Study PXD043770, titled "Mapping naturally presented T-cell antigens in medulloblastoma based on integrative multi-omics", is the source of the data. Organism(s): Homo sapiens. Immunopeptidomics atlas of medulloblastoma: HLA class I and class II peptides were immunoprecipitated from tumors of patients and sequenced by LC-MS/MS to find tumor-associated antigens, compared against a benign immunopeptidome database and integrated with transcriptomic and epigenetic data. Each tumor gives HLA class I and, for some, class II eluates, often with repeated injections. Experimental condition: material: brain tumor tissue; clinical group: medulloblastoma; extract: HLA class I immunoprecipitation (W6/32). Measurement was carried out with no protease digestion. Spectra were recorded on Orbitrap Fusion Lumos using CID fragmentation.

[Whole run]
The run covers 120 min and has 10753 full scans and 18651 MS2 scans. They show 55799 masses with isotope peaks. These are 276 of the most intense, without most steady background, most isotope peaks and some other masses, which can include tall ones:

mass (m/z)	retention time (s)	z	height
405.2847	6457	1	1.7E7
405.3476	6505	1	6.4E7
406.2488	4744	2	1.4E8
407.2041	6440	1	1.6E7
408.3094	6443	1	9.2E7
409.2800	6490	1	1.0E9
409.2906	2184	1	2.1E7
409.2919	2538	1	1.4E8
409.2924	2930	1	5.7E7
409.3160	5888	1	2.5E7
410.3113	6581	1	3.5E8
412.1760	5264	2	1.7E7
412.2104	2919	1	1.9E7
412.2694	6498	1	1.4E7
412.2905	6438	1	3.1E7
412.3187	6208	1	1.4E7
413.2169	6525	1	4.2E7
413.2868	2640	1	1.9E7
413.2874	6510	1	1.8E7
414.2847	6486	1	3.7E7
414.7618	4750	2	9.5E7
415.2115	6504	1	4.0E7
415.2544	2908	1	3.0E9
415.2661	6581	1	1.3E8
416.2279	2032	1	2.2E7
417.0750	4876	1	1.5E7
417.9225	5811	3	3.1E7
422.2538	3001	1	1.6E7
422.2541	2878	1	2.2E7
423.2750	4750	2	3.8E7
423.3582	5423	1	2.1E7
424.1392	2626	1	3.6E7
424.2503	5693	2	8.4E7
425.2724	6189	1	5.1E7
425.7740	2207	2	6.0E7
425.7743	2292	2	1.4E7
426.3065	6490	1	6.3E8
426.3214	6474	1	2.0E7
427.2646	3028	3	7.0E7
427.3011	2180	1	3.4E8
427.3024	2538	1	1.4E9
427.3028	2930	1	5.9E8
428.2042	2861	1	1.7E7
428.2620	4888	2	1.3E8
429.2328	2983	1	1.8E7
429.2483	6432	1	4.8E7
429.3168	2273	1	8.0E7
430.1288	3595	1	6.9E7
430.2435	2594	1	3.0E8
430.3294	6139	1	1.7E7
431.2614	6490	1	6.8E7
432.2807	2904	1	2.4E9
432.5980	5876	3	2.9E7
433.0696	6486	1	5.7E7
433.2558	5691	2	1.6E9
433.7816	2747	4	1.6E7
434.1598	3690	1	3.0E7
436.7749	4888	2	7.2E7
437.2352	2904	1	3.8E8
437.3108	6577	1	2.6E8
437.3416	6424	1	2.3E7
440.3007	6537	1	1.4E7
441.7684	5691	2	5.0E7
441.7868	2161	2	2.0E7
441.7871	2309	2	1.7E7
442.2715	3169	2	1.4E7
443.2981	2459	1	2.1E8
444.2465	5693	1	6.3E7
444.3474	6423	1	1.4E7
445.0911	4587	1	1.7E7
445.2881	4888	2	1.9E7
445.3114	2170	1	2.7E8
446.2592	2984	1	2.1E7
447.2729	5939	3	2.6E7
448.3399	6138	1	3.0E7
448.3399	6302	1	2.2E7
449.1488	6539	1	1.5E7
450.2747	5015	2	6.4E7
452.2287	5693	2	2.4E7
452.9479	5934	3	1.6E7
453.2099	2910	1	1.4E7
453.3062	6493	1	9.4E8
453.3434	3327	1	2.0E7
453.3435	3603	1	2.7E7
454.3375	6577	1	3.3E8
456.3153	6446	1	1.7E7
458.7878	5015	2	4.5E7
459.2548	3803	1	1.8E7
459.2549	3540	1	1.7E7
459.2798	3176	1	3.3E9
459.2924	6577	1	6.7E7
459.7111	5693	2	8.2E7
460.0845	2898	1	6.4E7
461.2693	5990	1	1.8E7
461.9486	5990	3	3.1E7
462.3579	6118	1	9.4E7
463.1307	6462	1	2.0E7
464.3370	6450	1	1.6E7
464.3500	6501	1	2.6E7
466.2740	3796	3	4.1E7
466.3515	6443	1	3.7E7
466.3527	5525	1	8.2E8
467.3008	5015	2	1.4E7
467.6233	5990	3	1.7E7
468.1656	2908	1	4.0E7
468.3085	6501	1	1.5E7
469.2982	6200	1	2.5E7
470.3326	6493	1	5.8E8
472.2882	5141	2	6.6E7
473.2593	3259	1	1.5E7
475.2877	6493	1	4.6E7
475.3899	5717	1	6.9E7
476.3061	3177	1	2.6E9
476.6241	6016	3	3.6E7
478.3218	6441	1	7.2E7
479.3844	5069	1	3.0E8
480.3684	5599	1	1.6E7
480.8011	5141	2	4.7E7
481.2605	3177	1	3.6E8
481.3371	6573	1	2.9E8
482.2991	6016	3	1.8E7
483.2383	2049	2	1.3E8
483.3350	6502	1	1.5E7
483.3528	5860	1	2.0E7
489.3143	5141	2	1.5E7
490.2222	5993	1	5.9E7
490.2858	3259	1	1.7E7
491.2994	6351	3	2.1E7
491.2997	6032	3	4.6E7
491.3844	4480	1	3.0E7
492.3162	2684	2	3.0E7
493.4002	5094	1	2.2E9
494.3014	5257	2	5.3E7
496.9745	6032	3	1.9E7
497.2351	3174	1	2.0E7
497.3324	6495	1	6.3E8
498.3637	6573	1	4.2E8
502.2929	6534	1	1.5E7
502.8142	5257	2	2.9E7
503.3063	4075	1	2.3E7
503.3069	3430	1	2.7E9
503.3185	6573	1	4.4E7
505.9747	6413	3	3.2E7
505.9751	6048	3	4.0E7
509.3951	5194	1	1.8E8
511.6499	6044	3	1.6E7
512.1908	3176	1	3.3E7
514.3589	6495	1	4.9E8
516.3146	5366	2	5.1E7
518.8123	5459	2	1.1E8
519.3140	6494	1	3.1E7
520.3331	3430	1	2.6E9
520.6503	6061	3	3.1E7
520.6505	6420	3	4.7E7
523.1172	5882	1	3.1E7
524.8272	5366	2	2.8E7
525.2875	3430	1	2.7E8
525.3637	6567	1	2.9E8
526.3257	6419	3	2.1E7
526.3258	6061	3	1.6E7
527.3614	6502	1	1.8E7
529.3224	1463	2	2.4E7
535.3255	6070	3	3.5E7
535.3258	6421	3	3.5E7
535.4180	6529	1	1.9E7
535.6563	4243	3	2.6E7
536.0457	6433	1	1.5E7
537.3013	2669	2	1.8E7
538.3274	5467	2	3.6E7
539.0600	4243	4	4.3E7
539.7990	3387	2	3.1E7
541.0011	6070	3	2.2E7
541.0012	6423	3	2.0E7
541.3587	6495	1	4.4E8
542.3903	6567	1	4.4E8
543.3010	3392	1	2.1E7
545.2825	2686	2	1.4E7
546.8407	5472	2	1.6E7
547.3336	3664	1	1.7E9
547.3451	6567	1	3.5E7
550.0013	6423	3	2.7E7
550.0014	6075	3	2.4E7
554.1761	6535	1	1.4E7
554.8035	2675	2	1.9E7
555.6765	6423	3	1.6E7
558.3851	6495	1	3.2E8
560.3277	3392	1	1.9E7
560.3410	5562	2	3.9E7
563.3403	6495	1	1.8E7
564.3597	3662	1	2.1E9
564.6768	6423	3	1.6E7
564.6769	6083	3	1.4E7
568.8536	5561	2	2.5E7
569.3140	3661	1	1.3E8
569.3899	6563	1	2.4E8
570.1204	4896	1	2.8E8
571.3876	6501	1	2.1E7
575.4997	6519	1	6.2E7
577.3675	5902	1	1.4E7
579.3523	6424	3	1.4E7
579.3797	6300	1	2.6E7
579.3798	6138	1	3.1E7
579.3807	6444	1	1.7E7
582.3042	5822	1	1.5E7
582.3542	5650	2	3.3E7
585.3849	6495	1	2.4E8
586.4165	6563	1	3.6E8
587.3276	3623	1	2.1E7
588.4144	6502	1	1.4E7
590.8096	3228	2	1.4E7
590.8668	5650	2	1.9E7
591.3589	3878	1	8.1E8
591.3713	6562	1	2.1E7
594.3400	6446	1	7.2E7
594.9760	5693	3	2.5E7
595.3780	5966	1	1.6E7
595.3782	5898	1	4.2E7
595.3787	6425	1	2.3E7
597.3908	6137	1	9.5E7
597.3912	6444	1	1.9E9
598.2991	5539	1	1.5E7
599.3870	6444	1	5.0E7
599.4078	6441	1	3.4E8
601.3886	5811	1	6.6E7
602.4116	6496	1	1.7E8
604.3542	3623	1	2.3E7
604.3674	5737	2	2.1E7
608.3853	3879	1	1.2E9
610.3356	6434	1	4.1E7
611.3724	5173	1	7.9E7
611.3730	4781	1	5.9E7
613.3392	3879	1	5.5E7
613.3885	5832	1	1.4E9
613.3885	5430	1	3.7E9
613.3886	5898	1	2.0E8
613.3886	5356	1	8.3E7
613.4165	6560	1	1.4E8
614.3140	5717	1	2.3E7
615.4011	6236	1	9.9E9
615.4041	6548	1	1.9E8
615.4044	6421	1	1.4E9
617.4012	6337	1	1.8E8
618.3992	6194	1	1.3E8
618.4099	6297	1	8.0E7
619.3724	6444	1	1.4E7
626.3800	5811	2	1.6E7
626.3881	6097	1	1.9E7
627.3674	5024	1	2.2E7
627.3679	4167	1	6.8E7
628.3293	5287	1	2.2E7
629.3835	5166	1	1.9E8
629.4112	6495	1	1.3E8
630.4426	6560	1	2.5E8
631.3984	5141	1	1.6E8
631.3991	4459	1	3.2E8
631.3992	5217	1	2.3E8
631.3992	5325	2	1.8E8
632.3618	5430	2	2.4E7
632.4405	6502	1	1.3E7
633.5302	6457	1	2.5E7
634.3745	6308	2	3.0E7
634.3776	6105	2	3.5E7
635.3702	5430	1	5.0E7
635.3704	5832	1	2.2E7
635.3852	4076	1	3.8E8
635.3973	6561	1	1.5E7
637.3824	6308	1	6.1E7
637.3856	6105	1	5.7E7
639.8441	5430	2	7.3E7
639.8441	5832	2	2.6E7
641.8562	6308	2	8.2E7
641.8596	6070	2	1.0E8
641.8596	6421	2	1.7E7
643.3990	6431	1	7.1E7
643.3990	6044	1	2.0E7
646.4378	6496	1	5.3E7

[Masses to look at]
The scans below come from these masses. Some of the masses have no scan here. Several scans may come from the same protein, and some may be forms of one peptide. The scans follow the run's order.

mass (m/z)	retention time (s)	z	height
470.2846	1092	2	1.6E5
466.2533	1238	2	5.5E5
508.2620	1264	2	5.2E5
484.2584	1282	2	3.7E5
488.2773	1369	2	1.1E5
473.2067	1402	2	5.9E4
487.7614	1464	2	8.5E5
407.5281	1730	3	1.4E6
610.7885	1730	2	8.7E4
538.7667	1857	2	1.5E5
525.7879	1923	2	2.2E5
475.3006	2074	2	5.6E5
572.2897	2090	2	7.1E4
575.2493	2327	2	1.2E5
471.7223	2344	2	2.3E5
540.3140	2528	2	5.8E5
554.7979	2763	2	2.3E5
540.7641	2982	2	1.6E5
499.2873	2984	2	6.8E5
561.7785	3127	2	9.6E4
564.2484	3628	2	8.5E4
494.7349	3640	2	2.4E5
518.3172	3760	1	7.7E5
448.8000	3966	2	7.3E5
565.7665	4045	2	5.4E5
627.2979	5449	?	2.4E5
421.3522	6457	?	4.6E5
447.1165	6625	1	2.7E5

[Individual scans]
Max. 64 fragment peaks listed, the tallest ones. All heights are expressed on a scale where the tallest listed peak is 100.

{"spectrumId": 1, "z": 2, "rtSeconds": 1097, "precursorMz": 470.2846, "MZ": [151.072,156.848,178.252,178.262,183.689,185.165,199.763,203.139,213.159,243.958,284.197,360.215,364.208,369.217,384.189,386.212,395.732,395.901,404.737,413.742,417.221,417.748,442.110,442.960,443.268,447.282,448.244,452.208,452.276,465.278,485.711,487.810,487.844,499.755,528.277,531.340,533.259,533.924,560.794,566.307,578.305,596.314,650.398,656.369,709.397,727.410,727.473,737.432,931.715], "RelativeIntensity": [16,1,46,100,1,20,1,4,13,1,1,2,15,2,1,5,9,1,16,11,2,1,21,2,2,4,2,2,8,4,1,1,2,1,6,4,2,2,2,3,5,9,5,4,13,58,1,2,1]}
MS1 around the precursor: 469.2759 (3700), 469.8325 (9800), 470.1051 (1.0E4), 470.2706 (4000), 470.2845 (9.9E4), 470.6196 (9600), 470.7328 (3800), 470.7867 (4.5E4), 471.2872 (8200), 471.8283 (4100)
Fragment ions: 203.139 = y2 +AL | 528.277 = y5 +HTS | 656.369 = y6 +K | 727.410 = y7 +A | 364.208 = y7^2 | 413.742 = y8^2 +V | 213.159 = b2 +IV | 284.197 = b3 +A | 650.398 = b6 +KHT | 737.432 = b7 +S | 369.217 = b7^2 | 404.737 = b8^2 +A | 709.397 = y7-18 | 531.340 = b5-18 | 360.215 = b7-18^2 | 395.732 = b8-18^2 | 185.165 = a2
ID: IVAKHTSAL (confidence 0.99)

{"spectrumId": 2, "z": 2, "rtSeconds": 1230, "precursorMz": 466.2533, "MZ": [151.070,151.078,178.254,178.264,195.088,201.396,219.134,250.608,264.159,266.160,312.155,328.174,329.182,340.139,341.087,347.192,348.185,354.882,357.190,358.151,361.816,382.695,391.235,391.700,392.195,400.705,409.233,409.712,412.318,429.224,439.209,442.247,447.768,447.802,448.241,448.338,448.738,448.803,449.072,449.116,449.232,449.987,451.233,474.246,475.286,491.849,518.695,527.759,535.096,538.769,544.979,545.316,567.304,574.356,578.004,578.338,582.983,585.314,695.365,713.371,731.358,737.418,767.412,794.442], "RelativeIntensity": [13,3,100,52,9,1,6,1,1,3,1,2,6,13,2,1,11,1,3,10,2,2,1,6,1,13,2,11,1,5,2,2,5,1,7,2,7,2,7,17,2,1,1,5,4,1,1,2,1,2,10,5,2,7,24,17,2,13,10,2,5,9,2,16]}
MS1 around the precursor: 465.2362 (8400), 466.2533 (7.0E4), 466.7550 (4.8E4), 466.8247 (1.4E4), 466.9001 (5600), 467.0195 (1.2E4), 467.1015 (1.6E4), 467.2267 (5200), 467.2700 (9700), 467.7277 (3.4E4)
Fragment ions: 219.134 = y2 +SL | 347.192 = y3 +Q | 475.286 = y4 +K | 574.356 = y5 +V | 737.418 = y6 +Y | 794.442 = y7 +G | 195.088 = b2 +HG | 358.151 = b3 +Y | 585.314 = b5 +VK | 713.371 = b6 +Q | 357.190 = b6^2 | 400.705 = b7^2 +S | 329.182 = y3-18 | 340.139 = b3-18 | 439.209 = b4-18 | 567.304 = b5-18 | 695.365 = b6-18 | 348.185 = b6-18^2 | 391.700 = b7-18^2 | 392.195 = b7-17^2 | 391.235 = YVK internal
ID: HGYVKQSL (confidence 0.99)

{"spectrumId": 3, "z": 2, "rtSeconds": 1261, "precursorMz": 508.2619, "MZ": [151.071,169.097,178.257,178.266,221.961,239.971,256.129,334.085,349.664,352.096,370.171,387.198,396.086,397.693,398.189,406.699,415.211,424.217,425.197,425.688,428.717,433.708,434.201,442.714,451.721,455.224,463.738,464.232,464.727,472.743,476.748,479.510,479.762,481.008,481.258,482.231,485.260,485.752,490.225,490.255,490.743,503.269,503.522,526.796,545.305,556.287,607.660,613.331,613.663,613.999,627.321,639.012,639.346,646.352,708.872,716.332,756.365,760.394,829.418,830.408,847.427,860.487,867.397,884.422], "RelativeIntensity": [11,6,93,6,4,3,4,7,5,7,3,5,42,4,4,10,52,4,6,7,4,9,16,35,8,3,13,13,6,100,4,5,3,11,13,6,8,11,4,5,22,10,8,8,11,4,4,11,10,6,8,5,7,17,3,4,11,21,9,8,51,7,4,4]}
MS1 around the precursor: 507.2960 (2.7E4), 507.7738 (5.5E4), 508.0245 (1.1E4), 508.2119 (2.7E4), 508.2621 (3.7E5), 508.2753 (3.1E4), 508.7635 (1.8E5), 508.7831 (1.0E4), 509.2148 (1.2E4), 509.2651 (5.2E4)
Fragment ions: 545.305 = y4 | 646.352 = y5 +T | 760.394 = y6 +N | 847.427 = y7 +S | 424.217 = y7^2 | 169.097 = b2 +PA | 256.129 = b3 +S | 370.171 = b4 +N | 756.365 = b7 +TER | 829.418 = y7-18 | 830.408 = y7-17 | 415.211 = y7-18^2 | 387.198 = TER internal
ID: PASNTERLQ (confidence 0.95)

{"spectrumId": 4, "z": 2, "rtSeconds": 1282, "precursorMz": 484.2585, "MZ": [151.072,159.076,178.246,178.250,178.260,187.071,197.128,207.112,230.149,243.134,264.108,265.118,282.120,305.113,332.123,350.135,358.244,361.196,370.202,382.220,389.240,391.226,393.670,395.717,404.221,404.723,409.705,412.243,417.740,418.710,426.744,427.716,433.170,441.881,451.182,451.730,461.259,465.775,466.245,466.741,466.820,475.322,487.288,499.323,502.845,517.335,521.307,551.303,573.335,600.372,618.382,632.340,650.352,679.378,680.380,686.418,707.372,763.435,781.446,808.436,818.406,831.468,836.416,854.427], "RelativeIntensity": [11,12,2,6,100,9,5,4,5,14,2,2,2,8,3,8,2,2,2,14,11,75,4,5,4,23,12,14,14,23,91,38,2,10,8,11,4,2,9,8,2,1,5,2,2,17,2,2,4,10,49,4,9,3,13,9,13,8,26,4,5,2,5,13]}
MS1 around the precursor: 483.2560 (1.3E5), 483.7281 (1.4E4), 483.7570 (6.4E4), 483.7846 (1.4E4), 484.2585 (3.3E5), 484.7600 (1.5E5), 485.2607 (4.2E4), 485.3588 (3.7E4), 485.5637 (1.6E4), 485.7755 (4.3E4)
Fragment ions: 389.240 = y3 +KEL | 517.335 = y4 +K | 618.382 = y5 +T | 781.446 = y6 +Y | 391.226 = y6^2 | 426.744 = y7^2 +A | 187.071 = b2 +DA | 350.135 = b3 +Y | 451.182 = b4 +T | 707.372 = b6 +KK | 836.416 = b7 +E | 418.710 = b7^2 | 243.134 = y2-18 | 499.323 = y4-18 | 600.372 = y5-18 | 763.435 = y6-18 | 382.220 = y6-18^2 | 417.740 = y7-18^2 | 332.123 = b3-18 | 433.170 = b4-18 | 818.406 = b7-18 | 409.705 = b7-18^2 | 159.076 = a2 | 679.378 = a6 | 230.149 = TK internal | 265.118 = YT internal | 358.244 = TKK internal | 487.288 = TKKE internal | 521.307 = YTKK internal
ID: DAYTKKEL (confidence 0.99)

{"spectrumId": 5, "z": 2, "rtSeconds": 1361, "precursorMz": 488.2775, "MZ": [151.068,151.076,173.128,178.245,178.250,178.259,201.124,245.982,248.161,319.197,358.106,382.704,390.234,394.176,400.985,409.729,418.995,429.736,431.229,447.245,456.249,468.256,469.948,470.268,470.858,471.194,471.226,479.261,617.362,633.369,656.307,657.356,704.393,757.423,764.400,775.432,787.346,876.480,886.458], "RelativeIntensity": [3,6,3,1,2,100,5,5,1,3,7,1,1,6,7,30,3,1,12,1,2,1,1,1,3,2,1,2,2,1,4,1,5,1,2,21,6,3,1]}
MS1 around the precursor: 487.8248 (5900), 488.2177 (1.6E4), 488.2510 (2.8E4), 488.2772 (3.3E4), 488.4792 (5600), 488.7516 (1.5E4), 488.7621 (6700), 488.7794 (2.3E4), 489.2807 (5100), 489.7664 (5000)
Fragment ions: 248.161 = y2 +TK | 319.197 = y3 +A | 390.234 = y4 +A | 617.362 = y6 +QV | 704.393 = y7 +S | 775.432 = y8 +A | 876.480 = y9 +T | 201.124 = b2 +VT | 657.356 = b7 | 757.423 = y8-18 | 429.736 = y9-18^2 | 173.128 = a2
ID: VTASQVAATK (confidence 0.99)

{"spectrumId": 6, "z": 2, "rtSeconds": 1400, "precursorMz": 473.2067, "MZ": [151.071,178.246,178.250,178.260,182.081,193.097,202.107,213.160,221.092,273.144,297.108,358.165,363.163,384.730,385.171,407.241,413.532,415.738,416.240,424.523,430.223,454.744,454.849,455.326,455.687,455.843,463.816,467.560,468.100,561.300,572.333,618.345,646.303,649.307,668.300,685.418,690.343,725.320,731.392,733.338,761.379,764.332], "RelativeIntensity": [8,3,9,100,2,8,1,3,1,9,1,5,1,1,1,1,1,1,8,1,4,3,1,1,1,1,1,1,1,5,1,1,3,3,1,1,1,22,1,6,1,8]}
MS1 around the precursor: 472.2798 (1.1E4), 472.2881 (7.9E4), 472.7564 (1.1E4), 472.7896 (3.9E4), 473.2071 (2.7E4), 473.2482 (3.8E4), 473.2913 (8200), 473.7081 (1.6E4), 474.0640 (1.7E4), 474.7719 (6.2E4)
Fragment ions: 182.081 = y1 +Y | 297.108 = y2 +D | 668.300 = y6 | 725.320 = y7 +G | 363.163 = y7^2 | 221.092 = b2 +GY | 649.307 = b7 | 764.332 = b8 +D | 193.097 = a2
ID: GYGGRASDY (confidence 0.98)

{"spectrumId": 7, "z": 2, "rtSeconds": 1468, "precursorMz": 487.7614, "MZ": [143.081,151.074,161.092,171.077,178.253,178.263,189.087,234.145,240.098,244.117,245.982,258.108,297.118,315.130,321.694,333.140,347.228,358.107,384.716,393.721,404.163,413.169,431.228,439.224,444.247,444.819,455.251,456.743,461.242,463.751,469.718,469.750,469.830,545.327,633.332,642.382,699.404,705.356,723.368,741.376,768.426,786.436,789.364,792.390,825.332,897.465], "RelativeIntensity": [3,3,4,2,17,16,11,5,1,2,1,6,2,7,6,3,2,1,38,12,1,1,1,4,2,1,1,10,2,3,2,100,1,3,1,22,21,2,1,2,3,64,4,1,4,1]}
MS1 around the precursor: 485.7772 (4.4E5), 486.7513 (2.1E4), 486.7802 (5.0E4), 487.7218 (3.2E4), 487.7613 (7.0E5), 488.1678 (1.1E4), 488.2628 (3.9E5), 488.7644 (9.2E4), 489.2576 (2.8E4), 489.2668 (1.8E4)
Fragment ions: 234.145 = y2 +SK | 347.228 = y3 +I | 545.327 = y5 +PT | 642.382 = y6 +P | 321.694 = y6^2 | 699.404 = y7 +G | 786.436 = y8 +S | 393.721 = y8^2 | 444.247 = y9^2 +T | 189.087 = b2 +ST | 333.140 = b4 +SG | 741.376 = b8 | 768.426 = y8-18 | 384.716 = y8-18^2 | 171.077 = b2-18 | 258.108 = b3-18 | 315.130 = b4-18 | 723.368 = b8-18 | 161.092 = a2
ID: STSGPPTISK (confidence 0.99)

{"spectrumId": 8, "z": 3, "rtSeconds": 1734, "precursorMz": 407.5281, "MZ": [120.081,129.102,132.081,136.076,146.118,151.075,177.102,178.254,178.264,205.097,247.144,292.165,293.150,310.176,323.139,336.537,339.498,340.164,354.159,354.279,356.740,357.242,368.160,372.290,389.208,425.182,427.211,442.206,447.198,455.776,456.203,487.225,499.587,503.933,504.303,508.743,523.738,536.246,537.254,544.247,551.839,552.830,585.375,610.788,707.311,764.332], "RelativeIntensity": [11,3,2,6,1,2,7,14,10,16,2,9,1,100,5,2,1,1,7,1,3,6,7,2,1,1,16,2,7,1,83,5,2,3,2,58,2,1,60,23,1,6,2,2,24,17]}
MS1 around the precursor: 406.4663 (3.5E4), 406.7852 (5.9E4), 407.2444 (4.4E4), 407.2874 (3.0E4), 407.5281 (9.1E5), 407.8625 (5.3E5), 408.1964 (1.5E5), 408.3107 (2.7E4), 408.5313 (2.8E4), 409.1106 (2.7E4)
Fragment ions: 310.176 = y2 +YK | 427.211 = y8^2 | 508.743 = y9^2 +Y | 339.498 = y9^3 | 537.254 = y10^2 +G | 205.097 = b2 +FG | 368.160 = b3 +Y | 425.182 = b4 +G | 456.203 = b9^2 | 129.102 = y1-18 | 292.165 = y2-18 | 293.150 = y2-17 | 447.198 = b9-18^2 | 177.102 = a2 | 340.164 = a3 | 610.788 = parent^2 | 120.081 = immonium F | 136.076 = immonium Y
ID: FGYGGRASDYK (confidence 0.99)

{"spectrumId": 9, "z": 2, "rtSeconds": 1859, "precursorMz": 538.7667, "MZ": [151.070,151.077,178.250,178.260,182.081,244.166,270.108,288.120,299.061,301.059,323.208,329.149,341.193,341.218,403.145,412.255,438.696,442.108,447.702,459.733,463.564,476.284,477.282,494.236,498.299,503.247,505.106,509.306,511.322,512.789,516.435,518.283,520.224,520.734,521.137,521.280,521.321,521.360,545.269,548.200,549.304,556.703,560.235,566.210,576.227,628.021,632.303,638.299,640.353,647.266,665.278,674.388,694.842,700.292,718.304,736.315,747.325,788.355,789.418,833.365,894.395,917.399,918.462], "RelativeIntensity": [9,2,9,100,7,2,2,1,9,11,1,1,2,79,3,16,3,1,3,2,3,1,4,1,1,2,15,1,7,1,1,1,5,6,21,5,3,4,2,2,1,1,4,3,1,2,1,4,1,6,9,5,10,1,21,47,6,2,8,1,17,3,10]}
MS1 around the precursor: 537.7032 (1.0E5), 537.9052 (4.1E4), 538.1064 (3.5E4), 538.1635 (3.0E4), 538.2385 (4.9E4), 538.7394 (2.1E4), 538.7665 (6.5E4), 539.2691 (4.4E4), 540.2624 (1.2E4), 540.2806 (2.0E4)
Fragment ions: 244.166 = y2 +PK | 341.218 = y3 +P | 412.255 = y4 +A | 511.322 = y5 +V | 674.388 = y6 +Y | 789.418 = y7 +D | 918.462 = y8 +E | 459.733 = y8^2 | 503.247 = y9^2 +S | 288.120 = b3 +ASE | 403.145 = b4 +D | 566.210 = b5 +Y | 665.278 = b6 +V | 736.315 = b7 +A | 833.365 = b8 +P | 323.208 = y3-18 | 270.108 = b3-18 | 548.200 = b5-18 | 647.266 = b6-18 | 718.304 = b7-18
ID: ASEDYVAPPK (confidence 0.99)

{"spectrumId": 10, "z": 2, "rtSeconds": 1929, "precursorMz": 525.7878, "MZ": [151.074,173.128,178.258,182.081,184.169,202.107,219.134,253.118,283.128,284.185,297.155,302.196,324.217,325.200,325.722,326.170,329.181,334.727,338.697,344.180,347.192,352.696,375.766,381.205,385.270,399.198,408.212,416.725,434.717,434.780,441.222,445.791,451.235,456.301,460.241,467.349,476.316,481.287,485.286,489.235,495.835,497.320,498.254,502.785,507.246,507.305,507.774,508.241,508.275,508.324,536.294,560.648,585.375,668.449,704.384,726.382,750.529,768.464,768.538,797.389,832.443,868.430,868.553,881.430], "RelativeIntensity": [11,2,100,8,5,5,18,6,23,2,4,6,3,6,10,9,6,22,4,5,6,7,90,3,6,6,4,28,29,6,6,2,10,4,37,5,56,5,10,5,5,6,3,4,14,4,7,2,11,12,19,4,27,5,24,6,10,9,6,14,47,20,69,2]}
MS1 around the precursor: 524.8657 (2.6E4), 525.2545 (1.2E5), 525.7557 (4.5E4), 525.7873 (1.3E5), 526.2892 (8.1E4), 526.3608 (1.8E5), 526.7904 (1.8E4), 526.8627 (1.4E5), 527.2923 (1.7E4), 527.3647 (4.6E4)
Fragment ions: 219.134 = y2 +SL | 347.192 = y3 +Q | 726.382 = y7 | 325.200 = b3 +APR | 536.294 = b5 +PN | 704.384 = b7 +PA | 352.696 = b7^2 | 832.443 = b8 +Q | 416.725 = b8^2 | 460.241 = b9^2 +S | 329.181 = y3-18 | 498.254 = y5-17 | 344.180 = b7-17^2 | 408.212 = b8-17^2 | 451.235 = b9-18^2 | 297.155 = PAQ internal
ID: APRPNPAQSL (confidence 0.99)

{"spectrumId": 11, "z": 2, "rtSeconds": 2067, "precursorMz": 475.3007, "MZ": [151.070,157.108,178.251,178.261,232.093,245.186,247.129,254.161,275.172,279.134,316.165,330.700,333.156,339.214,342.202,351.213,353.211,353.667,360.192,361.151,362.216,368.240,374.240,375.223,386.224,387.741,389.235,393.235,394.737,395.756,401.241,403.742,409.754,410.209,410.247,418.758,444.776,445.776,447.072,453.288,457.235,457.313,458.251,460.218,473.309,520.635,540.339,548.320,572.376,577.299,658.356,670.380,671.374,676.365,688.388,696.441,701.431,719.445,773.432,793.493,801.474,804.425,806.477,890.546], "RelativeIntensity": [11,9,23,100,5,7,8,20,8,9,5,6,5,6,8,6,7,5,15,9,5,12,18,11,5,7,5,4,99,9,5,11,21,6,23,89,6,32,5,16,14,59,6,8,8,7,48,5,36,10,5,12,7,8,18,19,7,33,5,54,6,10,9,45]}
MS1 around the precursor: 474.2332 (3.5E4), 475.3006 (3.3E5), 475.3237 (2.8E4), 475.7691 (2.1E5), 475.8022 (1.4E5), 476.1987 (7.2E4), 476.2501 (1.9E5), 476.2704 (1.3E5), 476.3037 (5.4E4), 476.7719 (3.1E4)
Fragment ions: 245.186 = y2 +LL | 540.339 = y5 +PPT | 696.441 = y6 +R | 793.493 = y7 +P | 254.161 = b2 +RP | 353.211 = b6^2 | 409.754 = b7^2 +L | 393.235 = b3-17 | 688.388 = b6-17 | 801.474 = b7-17 | 401.241 = b7-17^2
ID: RPRPPTLL (confidence 0.90)

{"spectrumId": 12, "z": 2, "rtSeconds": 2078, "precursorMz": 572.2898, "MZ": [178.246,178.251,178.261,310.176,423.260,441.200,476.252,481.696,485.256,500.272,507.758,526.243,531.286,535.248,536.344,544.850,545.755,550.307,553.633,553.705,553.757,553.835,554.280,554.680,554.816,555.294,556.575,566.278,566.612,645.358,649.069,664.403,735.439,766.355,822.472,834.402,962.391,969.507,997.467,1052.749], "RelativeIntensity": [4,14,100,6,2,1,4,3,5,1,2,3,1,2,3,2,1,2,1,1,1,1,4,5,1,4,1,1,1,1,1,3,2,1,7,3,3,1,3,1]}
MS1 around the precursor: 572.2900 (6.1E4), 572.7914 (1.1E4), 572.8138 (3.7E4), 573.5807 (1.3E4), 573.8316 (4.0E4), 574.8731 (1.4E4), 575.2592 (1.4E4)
Fragment ions: 310.176 = y2 +YK | 423.260 = y3 +L | 536.344 = y4 +L | 664.403 = y5 +Q | 735.439 = y6 +A | 822.472 = y7 +S | 969.507 = y8 +M(ox) | 485.256 = y8^2 | 834.402 = b8 | 997.467 = b9 +Y | 476.252 = y8-18^2
ID: SSM(ox)SAQLLYK (confidence 0.99)

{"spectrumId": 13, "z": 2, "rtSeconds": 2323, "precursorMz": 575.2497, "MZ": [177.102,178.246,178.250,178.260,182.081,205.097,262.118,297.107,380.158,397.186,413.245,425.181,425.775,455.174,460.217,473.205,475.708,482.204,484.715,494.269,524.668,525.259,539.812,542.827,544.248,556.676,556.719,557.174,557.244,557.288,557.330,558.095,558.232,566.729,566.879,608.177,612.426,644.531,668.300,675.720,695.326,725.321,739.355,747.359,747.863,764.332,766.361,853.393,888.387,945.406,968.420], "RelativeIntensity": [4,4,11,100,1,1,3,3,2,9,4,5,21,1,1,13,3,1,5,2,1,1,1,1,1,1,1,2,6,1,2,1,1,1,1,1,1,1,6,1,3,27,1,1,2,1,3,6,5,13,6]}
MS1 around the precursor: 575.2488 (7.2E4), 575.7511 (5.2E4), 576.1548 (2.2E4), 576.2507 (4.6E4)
Relative to scan 6, this peptide measures about 204.09 Da heavier. Shared peaks include scan 6's y1, y2, y6 and y7. Shifted by that mass: scan 6's b2 to 425.181 (b4 here), b7 to 853.393 (b9 here), b8 to 968.420 (b10 here).
Fragment ions: 182.081 = y1 +Y | 297.107 = y2 +D | 455.174 = y4 +AS | 668.300 = y6 +GR | 725.321 = y7 +G | 888.387 = y8 +Y | 945.406 = y9 +G | 473.205 = y9^2 | 205.097 = b2 +GF | 262.118 = b3 +G | 425.181 = b4 +Y | 482.204 = b5 +G | 695.326 = b7 +GR | 766.361 = b8 +A | 853.393 = b9 +S | 968.420 = b10 +D | 484.715 = b10^2 | 475.708 = b10-18^2 | 177.102 = a2 | 397.186 = a4
ID: GFGYGGRASDY (confidence 0.99)

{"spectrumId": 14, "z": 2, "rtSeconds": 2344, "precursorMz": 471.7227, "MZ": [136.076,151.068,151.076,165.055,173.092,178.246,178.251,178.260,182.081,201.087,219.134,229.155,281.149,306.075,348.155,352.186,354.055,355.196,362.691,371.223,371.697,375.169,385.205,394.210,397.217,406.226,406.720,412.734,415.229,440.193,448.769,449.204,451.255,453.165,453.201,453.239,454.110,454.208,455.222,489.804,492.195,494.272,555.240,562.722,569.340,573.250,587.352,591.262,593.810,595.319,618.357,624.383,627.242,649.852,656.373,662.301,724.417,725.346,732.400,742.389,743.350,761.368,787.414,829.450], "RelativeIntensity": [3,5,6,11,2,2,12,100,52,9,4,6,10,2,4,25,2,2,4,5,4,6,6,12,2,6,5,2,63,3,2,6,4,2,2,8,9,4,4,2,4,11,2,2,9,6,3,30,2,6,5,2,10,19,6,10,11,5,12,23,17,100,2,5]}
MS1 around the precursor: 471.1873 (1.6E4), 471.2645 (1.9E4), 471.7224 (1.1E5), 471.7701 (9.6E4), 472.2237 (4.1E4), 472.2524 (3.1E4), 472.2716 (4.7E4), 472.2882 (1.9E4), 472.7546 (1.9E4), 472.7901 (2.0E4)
Fragment ions: 182.081 = y1 +Y | 281.149 = y2 +V | 352.186 = y3 +A | 451.255 = y4 +V | 492.195 = b5 | 591.262 = b6 +V | 662.301 = b7 +A | 761.368 = b8 +V | 573.250 = b6-18 | 743.350 = b8-18 | 136.076 = immonium Y
ID: STESSVAVY (confidence 0.99)

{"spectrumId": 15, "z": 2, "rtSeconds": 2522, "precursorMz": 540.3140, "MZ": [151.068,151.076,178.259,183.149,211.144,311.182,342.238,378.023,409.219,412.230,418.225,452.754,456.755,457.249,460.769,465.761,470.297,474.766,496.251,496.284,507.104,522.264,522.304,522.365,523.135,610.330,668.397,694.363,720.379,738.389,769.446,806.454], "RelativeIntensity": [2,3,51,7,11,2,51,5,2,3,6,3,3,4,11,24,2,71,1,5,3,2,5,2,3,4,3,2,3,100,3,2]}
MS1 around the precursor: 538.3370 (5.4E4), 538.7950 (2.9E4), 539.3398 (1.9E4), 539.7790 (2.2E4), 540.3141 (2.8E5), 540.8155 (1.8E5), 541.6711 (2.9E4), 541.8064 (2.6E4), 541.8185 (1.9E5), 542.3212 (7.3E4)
Fragment ions: 342.238 = y3 +PLL | 470.297 = y4 +Q | 668.397 = y6 +PT | 769.446 = y7 +T | 311.182 = b3 +GPR | 412.230 = b4 +T | 610.330 = b6 +PT | 738.389 = b7 +Q | 418.225 = b8^2 +P | 474.766 = b9^2 +L | 720.379 = b7-18 | 409.219 = b8-18^2 | 465.761 = b9-18^2 | 183.149 = PL-28 internal | 211.144 = PL internal
ID: GPRTPTQPLL (confidence 0.99)

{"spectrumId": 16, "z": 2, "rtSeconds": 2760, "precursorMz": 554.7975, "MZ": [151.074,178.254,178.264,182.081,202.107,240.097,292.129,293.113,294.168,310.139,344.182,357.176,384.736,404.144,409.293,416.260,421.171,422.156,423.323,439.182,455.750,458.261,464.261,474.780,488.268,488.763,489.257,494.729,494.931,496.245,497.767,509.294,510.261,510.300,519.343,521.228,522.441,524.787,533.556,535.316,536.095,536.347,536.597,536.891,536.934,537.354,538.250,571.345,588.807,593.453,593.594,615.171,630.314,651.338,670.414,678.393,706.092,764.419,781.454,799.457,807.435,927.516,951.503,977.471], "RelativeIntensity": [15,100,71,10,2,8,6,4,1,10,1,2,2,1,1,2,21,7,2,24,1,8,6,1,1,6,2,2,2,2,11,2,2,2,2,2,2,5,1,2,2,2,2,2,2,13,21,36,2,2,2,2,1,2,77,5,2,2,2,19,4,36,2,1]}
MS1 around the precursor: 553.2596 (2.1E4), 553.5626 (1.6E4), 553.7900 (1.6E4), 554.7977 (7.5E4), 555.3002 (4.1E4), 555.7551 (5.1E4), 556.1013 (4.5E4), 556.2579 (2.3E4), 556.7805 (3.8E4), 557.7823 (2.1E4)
Fragment ions: 182.081 = y1 +Y | 310.139 = y2 +Q | 439.182 = y3 +E | 538.250 = y4 +V | 651.338 = y5 +L | 764.419 = y6 +L | 458.261 = b4 | 571.345 = b5 +L | 670.414 = b6 +V | 799.457 = b7 +E | 927.516 = b8 +Q | 464.261 = b8^2 | 292.129 = y2-18 | 293.113 = y2-17 | 421.171 = y3-18 | 422.156 = y3-17 | 521.228 = y4-17 | 455.750 = b8-17^2 | 357.176 = VEQ internal
ID: KSELLVEQY (confidence 0.99)

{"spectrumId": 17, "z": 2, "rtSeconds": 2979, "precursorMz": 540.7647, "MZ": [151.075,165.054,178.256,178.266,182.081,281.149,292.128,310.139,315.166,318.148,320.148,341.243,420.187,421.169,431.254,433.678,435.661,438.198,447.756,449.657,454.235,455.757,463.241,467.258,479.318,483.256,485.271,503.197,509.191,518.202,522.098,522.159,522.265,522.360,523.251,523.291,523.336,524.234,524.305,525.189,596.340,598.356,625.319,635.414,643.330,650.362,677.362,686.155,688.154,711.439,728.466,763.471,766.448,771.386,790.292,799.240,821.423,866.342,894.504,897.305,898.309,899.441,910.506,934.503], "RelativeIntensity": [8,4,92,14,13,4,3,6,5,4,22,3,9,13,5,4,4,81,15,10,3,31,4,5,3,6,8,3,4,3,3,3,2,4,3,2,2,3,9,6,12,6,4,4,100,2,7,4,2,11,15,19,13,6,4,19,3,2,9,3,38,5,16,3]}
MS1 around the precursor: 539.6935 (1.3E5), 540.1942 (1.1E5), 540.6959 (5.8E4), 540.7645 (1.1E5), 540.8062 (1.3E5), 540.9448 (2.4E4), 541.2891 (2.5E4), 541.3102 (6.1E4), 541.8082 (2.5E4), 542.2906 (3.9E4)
Fragment ions: 182.081 = y1 +Y | 310.139 = y2 +Q | 438.198 = y3 +Q | 643.330 = b6 | 771.386 = b7 +Q | 899.441 = b8 +Q | 292.128 = y2-18 | 420.187 = y3-18 | 421.169 = y3-17 | 625.319 = b6-18
ID: VSDELVQQY (confidence 0.99)
Further peaks fit a co-eluting peptide: AVM(ox)GAYVLLK (2+, m/z 540.81): 318.148 = b3 | 635.414 = y5 | 763.471 = y7 | 821.423 = b8 | 910.506 = y8 | 934.503 = b9

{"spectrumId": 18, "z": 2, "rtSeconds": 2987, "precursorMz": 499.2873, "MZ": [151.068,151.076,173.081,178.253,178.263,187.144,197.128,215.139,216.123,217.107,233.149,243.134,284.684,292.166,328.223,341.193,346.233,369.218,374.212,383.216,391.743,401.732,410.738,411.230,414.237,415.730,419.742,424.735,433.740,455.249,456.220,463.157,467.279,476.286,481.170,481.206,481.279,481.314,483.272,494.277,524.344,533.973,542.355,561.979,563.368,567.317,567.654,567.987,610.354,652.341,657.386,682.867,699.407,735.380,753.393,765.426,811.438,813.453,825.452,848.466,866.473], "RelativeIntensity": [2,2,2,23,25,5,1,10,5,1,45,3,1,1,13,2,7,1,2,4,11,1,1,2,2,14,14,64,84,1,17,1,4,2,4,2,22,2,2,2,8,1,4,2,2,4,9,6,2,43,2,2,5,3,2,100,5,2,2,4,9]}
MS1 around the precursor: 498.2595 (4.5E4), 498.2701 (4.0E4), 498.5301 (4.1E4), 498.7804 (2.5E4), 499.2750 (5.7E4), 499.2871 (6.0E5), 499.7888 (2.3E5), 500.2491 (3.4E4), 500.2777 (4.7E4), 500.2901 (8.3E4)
Fragment ions: 233.149 = y2 +TL | 346.233 = y3 +L | 542.355 = y5 +PV | 657.386 = y6 +D | 341.193 = b3 +SPR | 456.220 = b4 +D | 652.341 = b6 +PV | 765.426 = b7 +L | 383.216 = b7^2 | 866.473 = b8 +T | 433.740 = b8^2 | 215.139 = y2-18 | 328.223 = y3-18 | 524.344 = y5-18 | 374.212 = b7-18^2 | 848.466 = b8-18 | 424.735 = b8-18^2 | 197.128 = PV internal
ID: SPRDPVLTL (confidence 0.99)

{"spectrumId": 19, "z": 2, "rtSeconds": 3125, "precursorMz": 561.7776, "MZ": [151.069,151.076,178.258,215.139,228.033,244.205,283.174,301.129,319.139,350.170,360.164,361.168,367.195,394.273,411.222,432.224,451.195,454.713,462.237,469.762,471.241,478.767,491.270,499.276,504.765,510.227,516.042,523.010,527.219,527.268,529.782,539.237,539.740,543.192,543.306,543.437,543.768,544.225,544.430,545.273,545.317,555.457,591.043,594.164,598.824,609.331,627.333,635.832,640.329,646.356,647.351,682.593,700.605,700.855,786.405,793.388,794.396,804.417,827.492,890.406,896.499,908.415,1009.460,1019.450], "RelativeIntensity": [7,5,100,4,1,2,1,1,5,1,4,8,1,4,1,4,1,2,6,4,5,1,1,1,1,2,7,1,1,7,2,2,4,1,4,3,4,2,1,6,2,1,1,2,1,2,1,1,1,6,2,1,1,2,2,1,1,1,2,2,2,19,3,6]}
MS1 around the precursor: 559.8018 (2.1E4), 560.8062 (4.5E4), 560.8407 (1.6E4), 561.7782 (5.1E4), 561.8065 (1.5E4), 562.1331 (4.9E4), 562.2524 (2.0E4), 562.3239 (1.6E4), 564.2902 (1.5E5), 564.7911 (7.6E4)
Fragment ions: 319.139 = y2 +HY | 432.224 = y3 +L | 646.356 = y5 +TL | 793.388 = y6 +M(ox) | 908.415 = y7 +D | 454.713 = y7^2 | 1009.460 = y8 +T | 215.139 = b2 +LT | 804.417 = b7 | 471.241 = b8^2 +H | 301.129 = y2-18 | 890.406 = y7-18 | 627.333 = b6-64 | 786.405 = b7-18 | 462.237 = b8-18^2 | 529.782 = parent-64^2 | 794.396 = y6 iso1
ID: LTDM(ox)TLLHY (confidence 0.99)

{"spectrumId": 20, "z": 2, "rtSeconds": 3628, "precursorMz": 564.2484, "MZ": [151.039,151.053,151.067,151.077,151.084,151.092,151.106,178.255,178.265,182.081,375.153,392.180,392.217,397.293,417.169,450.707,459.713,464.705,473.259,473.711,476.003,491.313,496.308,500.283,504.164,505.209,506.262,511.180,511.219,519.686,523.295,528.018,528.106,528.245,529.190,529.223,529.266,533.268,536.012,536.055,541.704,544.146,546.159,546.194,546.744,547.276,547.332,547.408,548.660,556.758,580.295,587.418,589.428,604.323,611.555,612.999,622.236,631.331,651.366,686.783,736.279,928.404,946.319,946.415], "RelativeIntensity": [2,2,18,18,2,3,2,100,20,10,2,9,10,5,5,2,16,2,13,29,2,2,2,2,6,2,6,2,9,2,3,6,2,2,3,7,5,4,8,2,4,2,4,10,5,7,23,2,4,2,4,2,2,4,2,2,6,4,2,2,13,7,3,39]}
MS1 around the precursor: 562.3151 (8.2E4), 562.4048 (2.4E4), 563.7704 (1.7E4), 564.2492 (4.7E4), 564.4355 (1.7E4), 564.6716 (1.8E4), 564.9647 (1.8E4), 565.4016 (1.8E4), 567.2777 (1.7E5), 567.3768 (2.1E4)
Fragment ions: 182.081 = y1 +Y | 392.217 = y3 +PI | 506.262 = y4 +N | 622.236 = b5 | 736.279 = b6 +N | 946.415 = b8 +PI | 928.404 = b8-18
ID: ETEFDNPIY (confidence 0.90)

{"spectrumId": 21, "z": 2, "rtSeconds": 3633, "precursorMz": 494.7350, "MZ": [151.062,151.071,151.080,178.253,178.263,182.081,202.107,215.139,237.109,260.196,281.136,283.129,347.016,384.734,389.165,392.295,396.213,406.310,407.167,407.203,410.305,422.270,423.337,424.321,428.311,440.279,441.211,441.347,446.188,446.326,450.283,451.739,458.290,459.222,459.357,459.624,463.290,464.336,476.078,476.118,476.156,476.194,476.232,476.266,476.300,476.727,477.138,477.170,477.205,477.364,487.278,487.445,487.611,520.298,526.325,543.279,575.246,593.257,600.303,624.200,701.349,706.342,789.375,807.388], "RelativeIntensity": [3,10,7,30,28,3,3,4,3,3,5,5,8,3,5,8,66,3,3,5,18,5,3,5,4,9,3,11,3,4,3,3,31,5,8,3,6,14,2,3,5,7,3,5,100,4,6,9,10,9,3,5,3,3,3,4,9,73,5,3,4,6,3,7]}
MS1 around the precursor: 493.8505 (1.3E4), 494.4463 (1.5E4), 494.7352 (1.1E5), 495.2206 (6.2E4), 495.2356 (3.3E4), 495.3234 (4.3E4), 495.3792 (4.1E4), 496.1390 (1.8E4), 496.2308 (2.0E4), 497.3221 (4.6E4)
Fragment ions: 182.081 = y1 +Y | 283.129 = y2 +T | 396.213 = y3 +L | 543.279 = y4 +F | 600.303 = y5 +G | 701.349 = y6 +T | 389.165 = b4 | 446.188 = b5 +G | 593.257 = b6 +F | 706.342 = b7 +L | 807.388 = b8 +T | 575.246 = b6-18 | 789.375 = b8-18
ID: ASETGFLTY (confidence 0.99)

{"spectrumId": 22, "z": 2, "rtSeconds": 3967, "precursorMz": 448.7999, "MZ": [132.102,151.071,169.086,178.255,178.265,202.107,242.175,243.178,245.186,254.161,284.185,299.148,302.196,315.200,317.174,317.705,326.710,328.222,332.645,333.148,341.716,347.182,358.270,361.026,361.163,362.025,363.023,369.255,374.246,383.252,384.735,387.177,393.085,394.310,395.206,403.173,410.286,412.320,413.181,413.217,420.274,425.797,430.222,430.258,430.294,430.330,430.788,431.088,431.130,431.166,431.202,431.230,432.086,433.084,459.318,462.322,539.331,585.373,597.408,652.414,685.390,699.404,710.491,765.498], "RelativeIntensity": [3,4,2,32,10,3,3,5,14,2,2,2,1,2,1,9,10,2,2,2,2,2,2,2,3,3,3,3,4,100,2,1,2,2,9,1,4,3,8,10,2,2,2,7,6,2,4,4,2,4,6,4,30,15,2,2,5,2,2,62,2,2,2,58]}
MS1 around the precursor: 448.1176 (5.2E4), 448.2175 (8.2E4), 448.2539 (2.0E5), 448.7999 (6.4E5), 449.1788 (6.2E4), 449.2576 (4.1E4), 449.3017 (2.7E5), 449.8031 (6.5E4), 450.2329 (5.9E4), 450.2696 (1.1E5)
Fragment ions: 132.102 = y1 +L | 245.186 = y2 +L | 358.270 = y3 +L | 459.318 = y4 +T | 254.161 = b2 +RP | 539.331 = b5 +ALT | 652.414 = b6 +L | 326.710 = b6^2 | 765.498 = b7 +L | 383.252 = b7^2 | 420.274 = b4-18 | 317.705 = b6-18^2 | 374.246 = b7-18^2 | 328.222 = LTL internal
ID: RPALTLLL (confidence 0.55) or APRTLLLL (confidence 0.40)

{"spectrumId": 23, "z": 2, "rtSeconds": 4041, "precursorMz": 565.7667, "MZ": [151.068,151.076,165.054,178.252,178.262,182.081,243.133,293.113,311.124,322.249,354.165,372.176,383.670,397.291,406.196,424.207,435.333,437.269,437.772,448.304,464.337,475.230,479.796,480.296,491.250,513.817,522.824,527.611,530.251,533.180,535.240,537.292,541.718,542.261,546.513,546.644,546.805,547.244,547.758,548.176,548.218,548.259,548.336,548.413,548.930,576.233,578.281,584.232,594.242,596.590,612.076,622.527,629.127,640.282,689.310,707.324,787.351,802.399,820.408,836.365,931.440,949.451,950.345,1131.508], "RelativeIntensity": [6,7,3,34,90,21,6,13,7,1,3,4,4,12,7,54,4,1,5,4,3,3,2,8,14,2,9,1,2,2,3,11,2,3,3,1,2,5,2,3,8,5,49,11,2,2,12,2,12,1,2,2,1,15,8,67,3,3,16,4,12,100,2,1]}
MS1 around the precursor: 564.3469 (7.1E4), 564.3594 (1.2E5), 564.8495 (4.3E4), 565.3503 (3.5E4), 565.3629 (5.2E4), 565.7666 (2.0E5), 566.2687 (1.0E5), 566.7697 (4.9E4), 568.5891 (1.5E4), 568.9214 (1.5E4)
Fragment ions: 182.081 = y1 +Y | 311.124 = y2 +E | 424.207 = y3 +L | 640.282 = y5 +SE | 787.351 = y6 +F | 491.250 = b4 | 578.281 = b5 +S | 707.324 = b6 +E | 820.408 = b7 +L | 949.451 = b8 +E | 293.113 = y2-18 | 406.196 = y3-18 | 535.240 = y4-18 | 689.310 = b6-18 | 802.399 = b7-18 | 931.440 = b8-18 | 243.133 = EL internal | 354.165 = ELE-18 internal | 372.176 = ELE internal
ID: LTEFSELEY (confidence 0.98)

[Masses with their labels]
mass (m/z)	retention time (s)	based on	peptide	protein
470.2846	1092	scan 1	IVAKHTSAL	TLN1 (or a close relative)
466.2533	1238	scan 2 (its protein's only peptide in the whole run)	HGYVKQSL	LANCL1 (rests on one peptide)
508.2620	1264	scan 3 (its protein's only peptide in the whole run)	PASNTERLQ	UNC13C (rests on one peptide)
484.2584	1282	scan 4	DAYTKKEL	TLN1
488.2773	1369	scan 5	VTASQVAATK	PLEC
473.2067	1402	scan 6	GYGGRASDY	MBP
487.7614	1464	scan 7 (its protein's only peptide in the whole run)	STSGPPTISK	MAGEE1 (rests on one peptide)
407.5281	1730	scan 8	FGYGGRASDYK	MBP
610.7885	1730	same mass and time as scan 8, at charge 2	FGYGGRASDYK	MBP
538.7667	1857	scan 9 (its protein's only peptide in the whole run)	ASEDYVAPPK	MKX (rests on one peptide)
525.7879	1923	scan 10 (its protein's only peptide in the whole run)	APRPNPAQSL	SPACDR (rests on one peptide)
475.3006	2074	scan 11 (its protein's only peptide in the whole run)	RPRPPTLL	EIF3B (rests on one peptide)
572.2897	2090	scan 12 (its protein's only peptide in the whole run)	SSM(ox)SAQLLYK	ANKFY1 (rests on one peptide)
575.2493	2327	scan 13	GFGYGGRASDY	MBP
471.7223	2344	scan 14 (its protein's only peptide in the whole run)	STESSVAVY	NARS1 (rests on one peptide)
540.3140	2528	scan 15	GPRTPTQPLL	TNS1
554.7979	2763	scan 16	KSELLVEQY	PLIN2
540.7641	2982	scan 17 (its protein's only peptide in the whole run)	VSDELVQQY	MED13 (rests on one peptide)
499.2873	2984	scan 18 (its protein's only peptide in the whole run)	SPRDPVLTL	ANKLE2 (rests on one peptide)
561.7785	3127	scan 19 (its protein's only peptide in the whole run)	LTDM(ox)TLLHY	CLIP3 (or a close relative) (rests on one peptide)
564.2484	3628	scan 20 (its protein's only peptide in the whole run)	ETEFDNPIY	SEZ6L (rests on one peptide)
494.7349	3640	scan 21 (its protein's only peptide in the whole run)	ASETGFLTY	WDR46 (rests on one peptide)
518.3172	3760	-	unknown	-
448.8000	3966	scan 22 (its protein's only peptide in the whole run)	RPALTLLL (uncertain)	PLA2G12A, if the peptide is right (rests on one peptide)
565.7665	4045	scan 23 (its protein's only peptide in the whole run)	LTEFSELEY	RTN4 (rests on one peptide)
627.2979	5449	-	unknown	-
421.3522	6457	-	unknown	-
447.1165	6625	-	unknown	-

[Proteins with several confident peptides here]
- Scans 1 and 4: 2 peptides of Talin-1 (TLN1, Q9Y490). These scans cover residues 1497-1505 and 1943-1950 of its 2541 residues. 1 of the peptides could also come from a close relative.
- Scans 6, 8 and 13: 3 peptides of Myelin basic protein (MBP, P02686). These scans cover residues 258-269 of its 304 residues.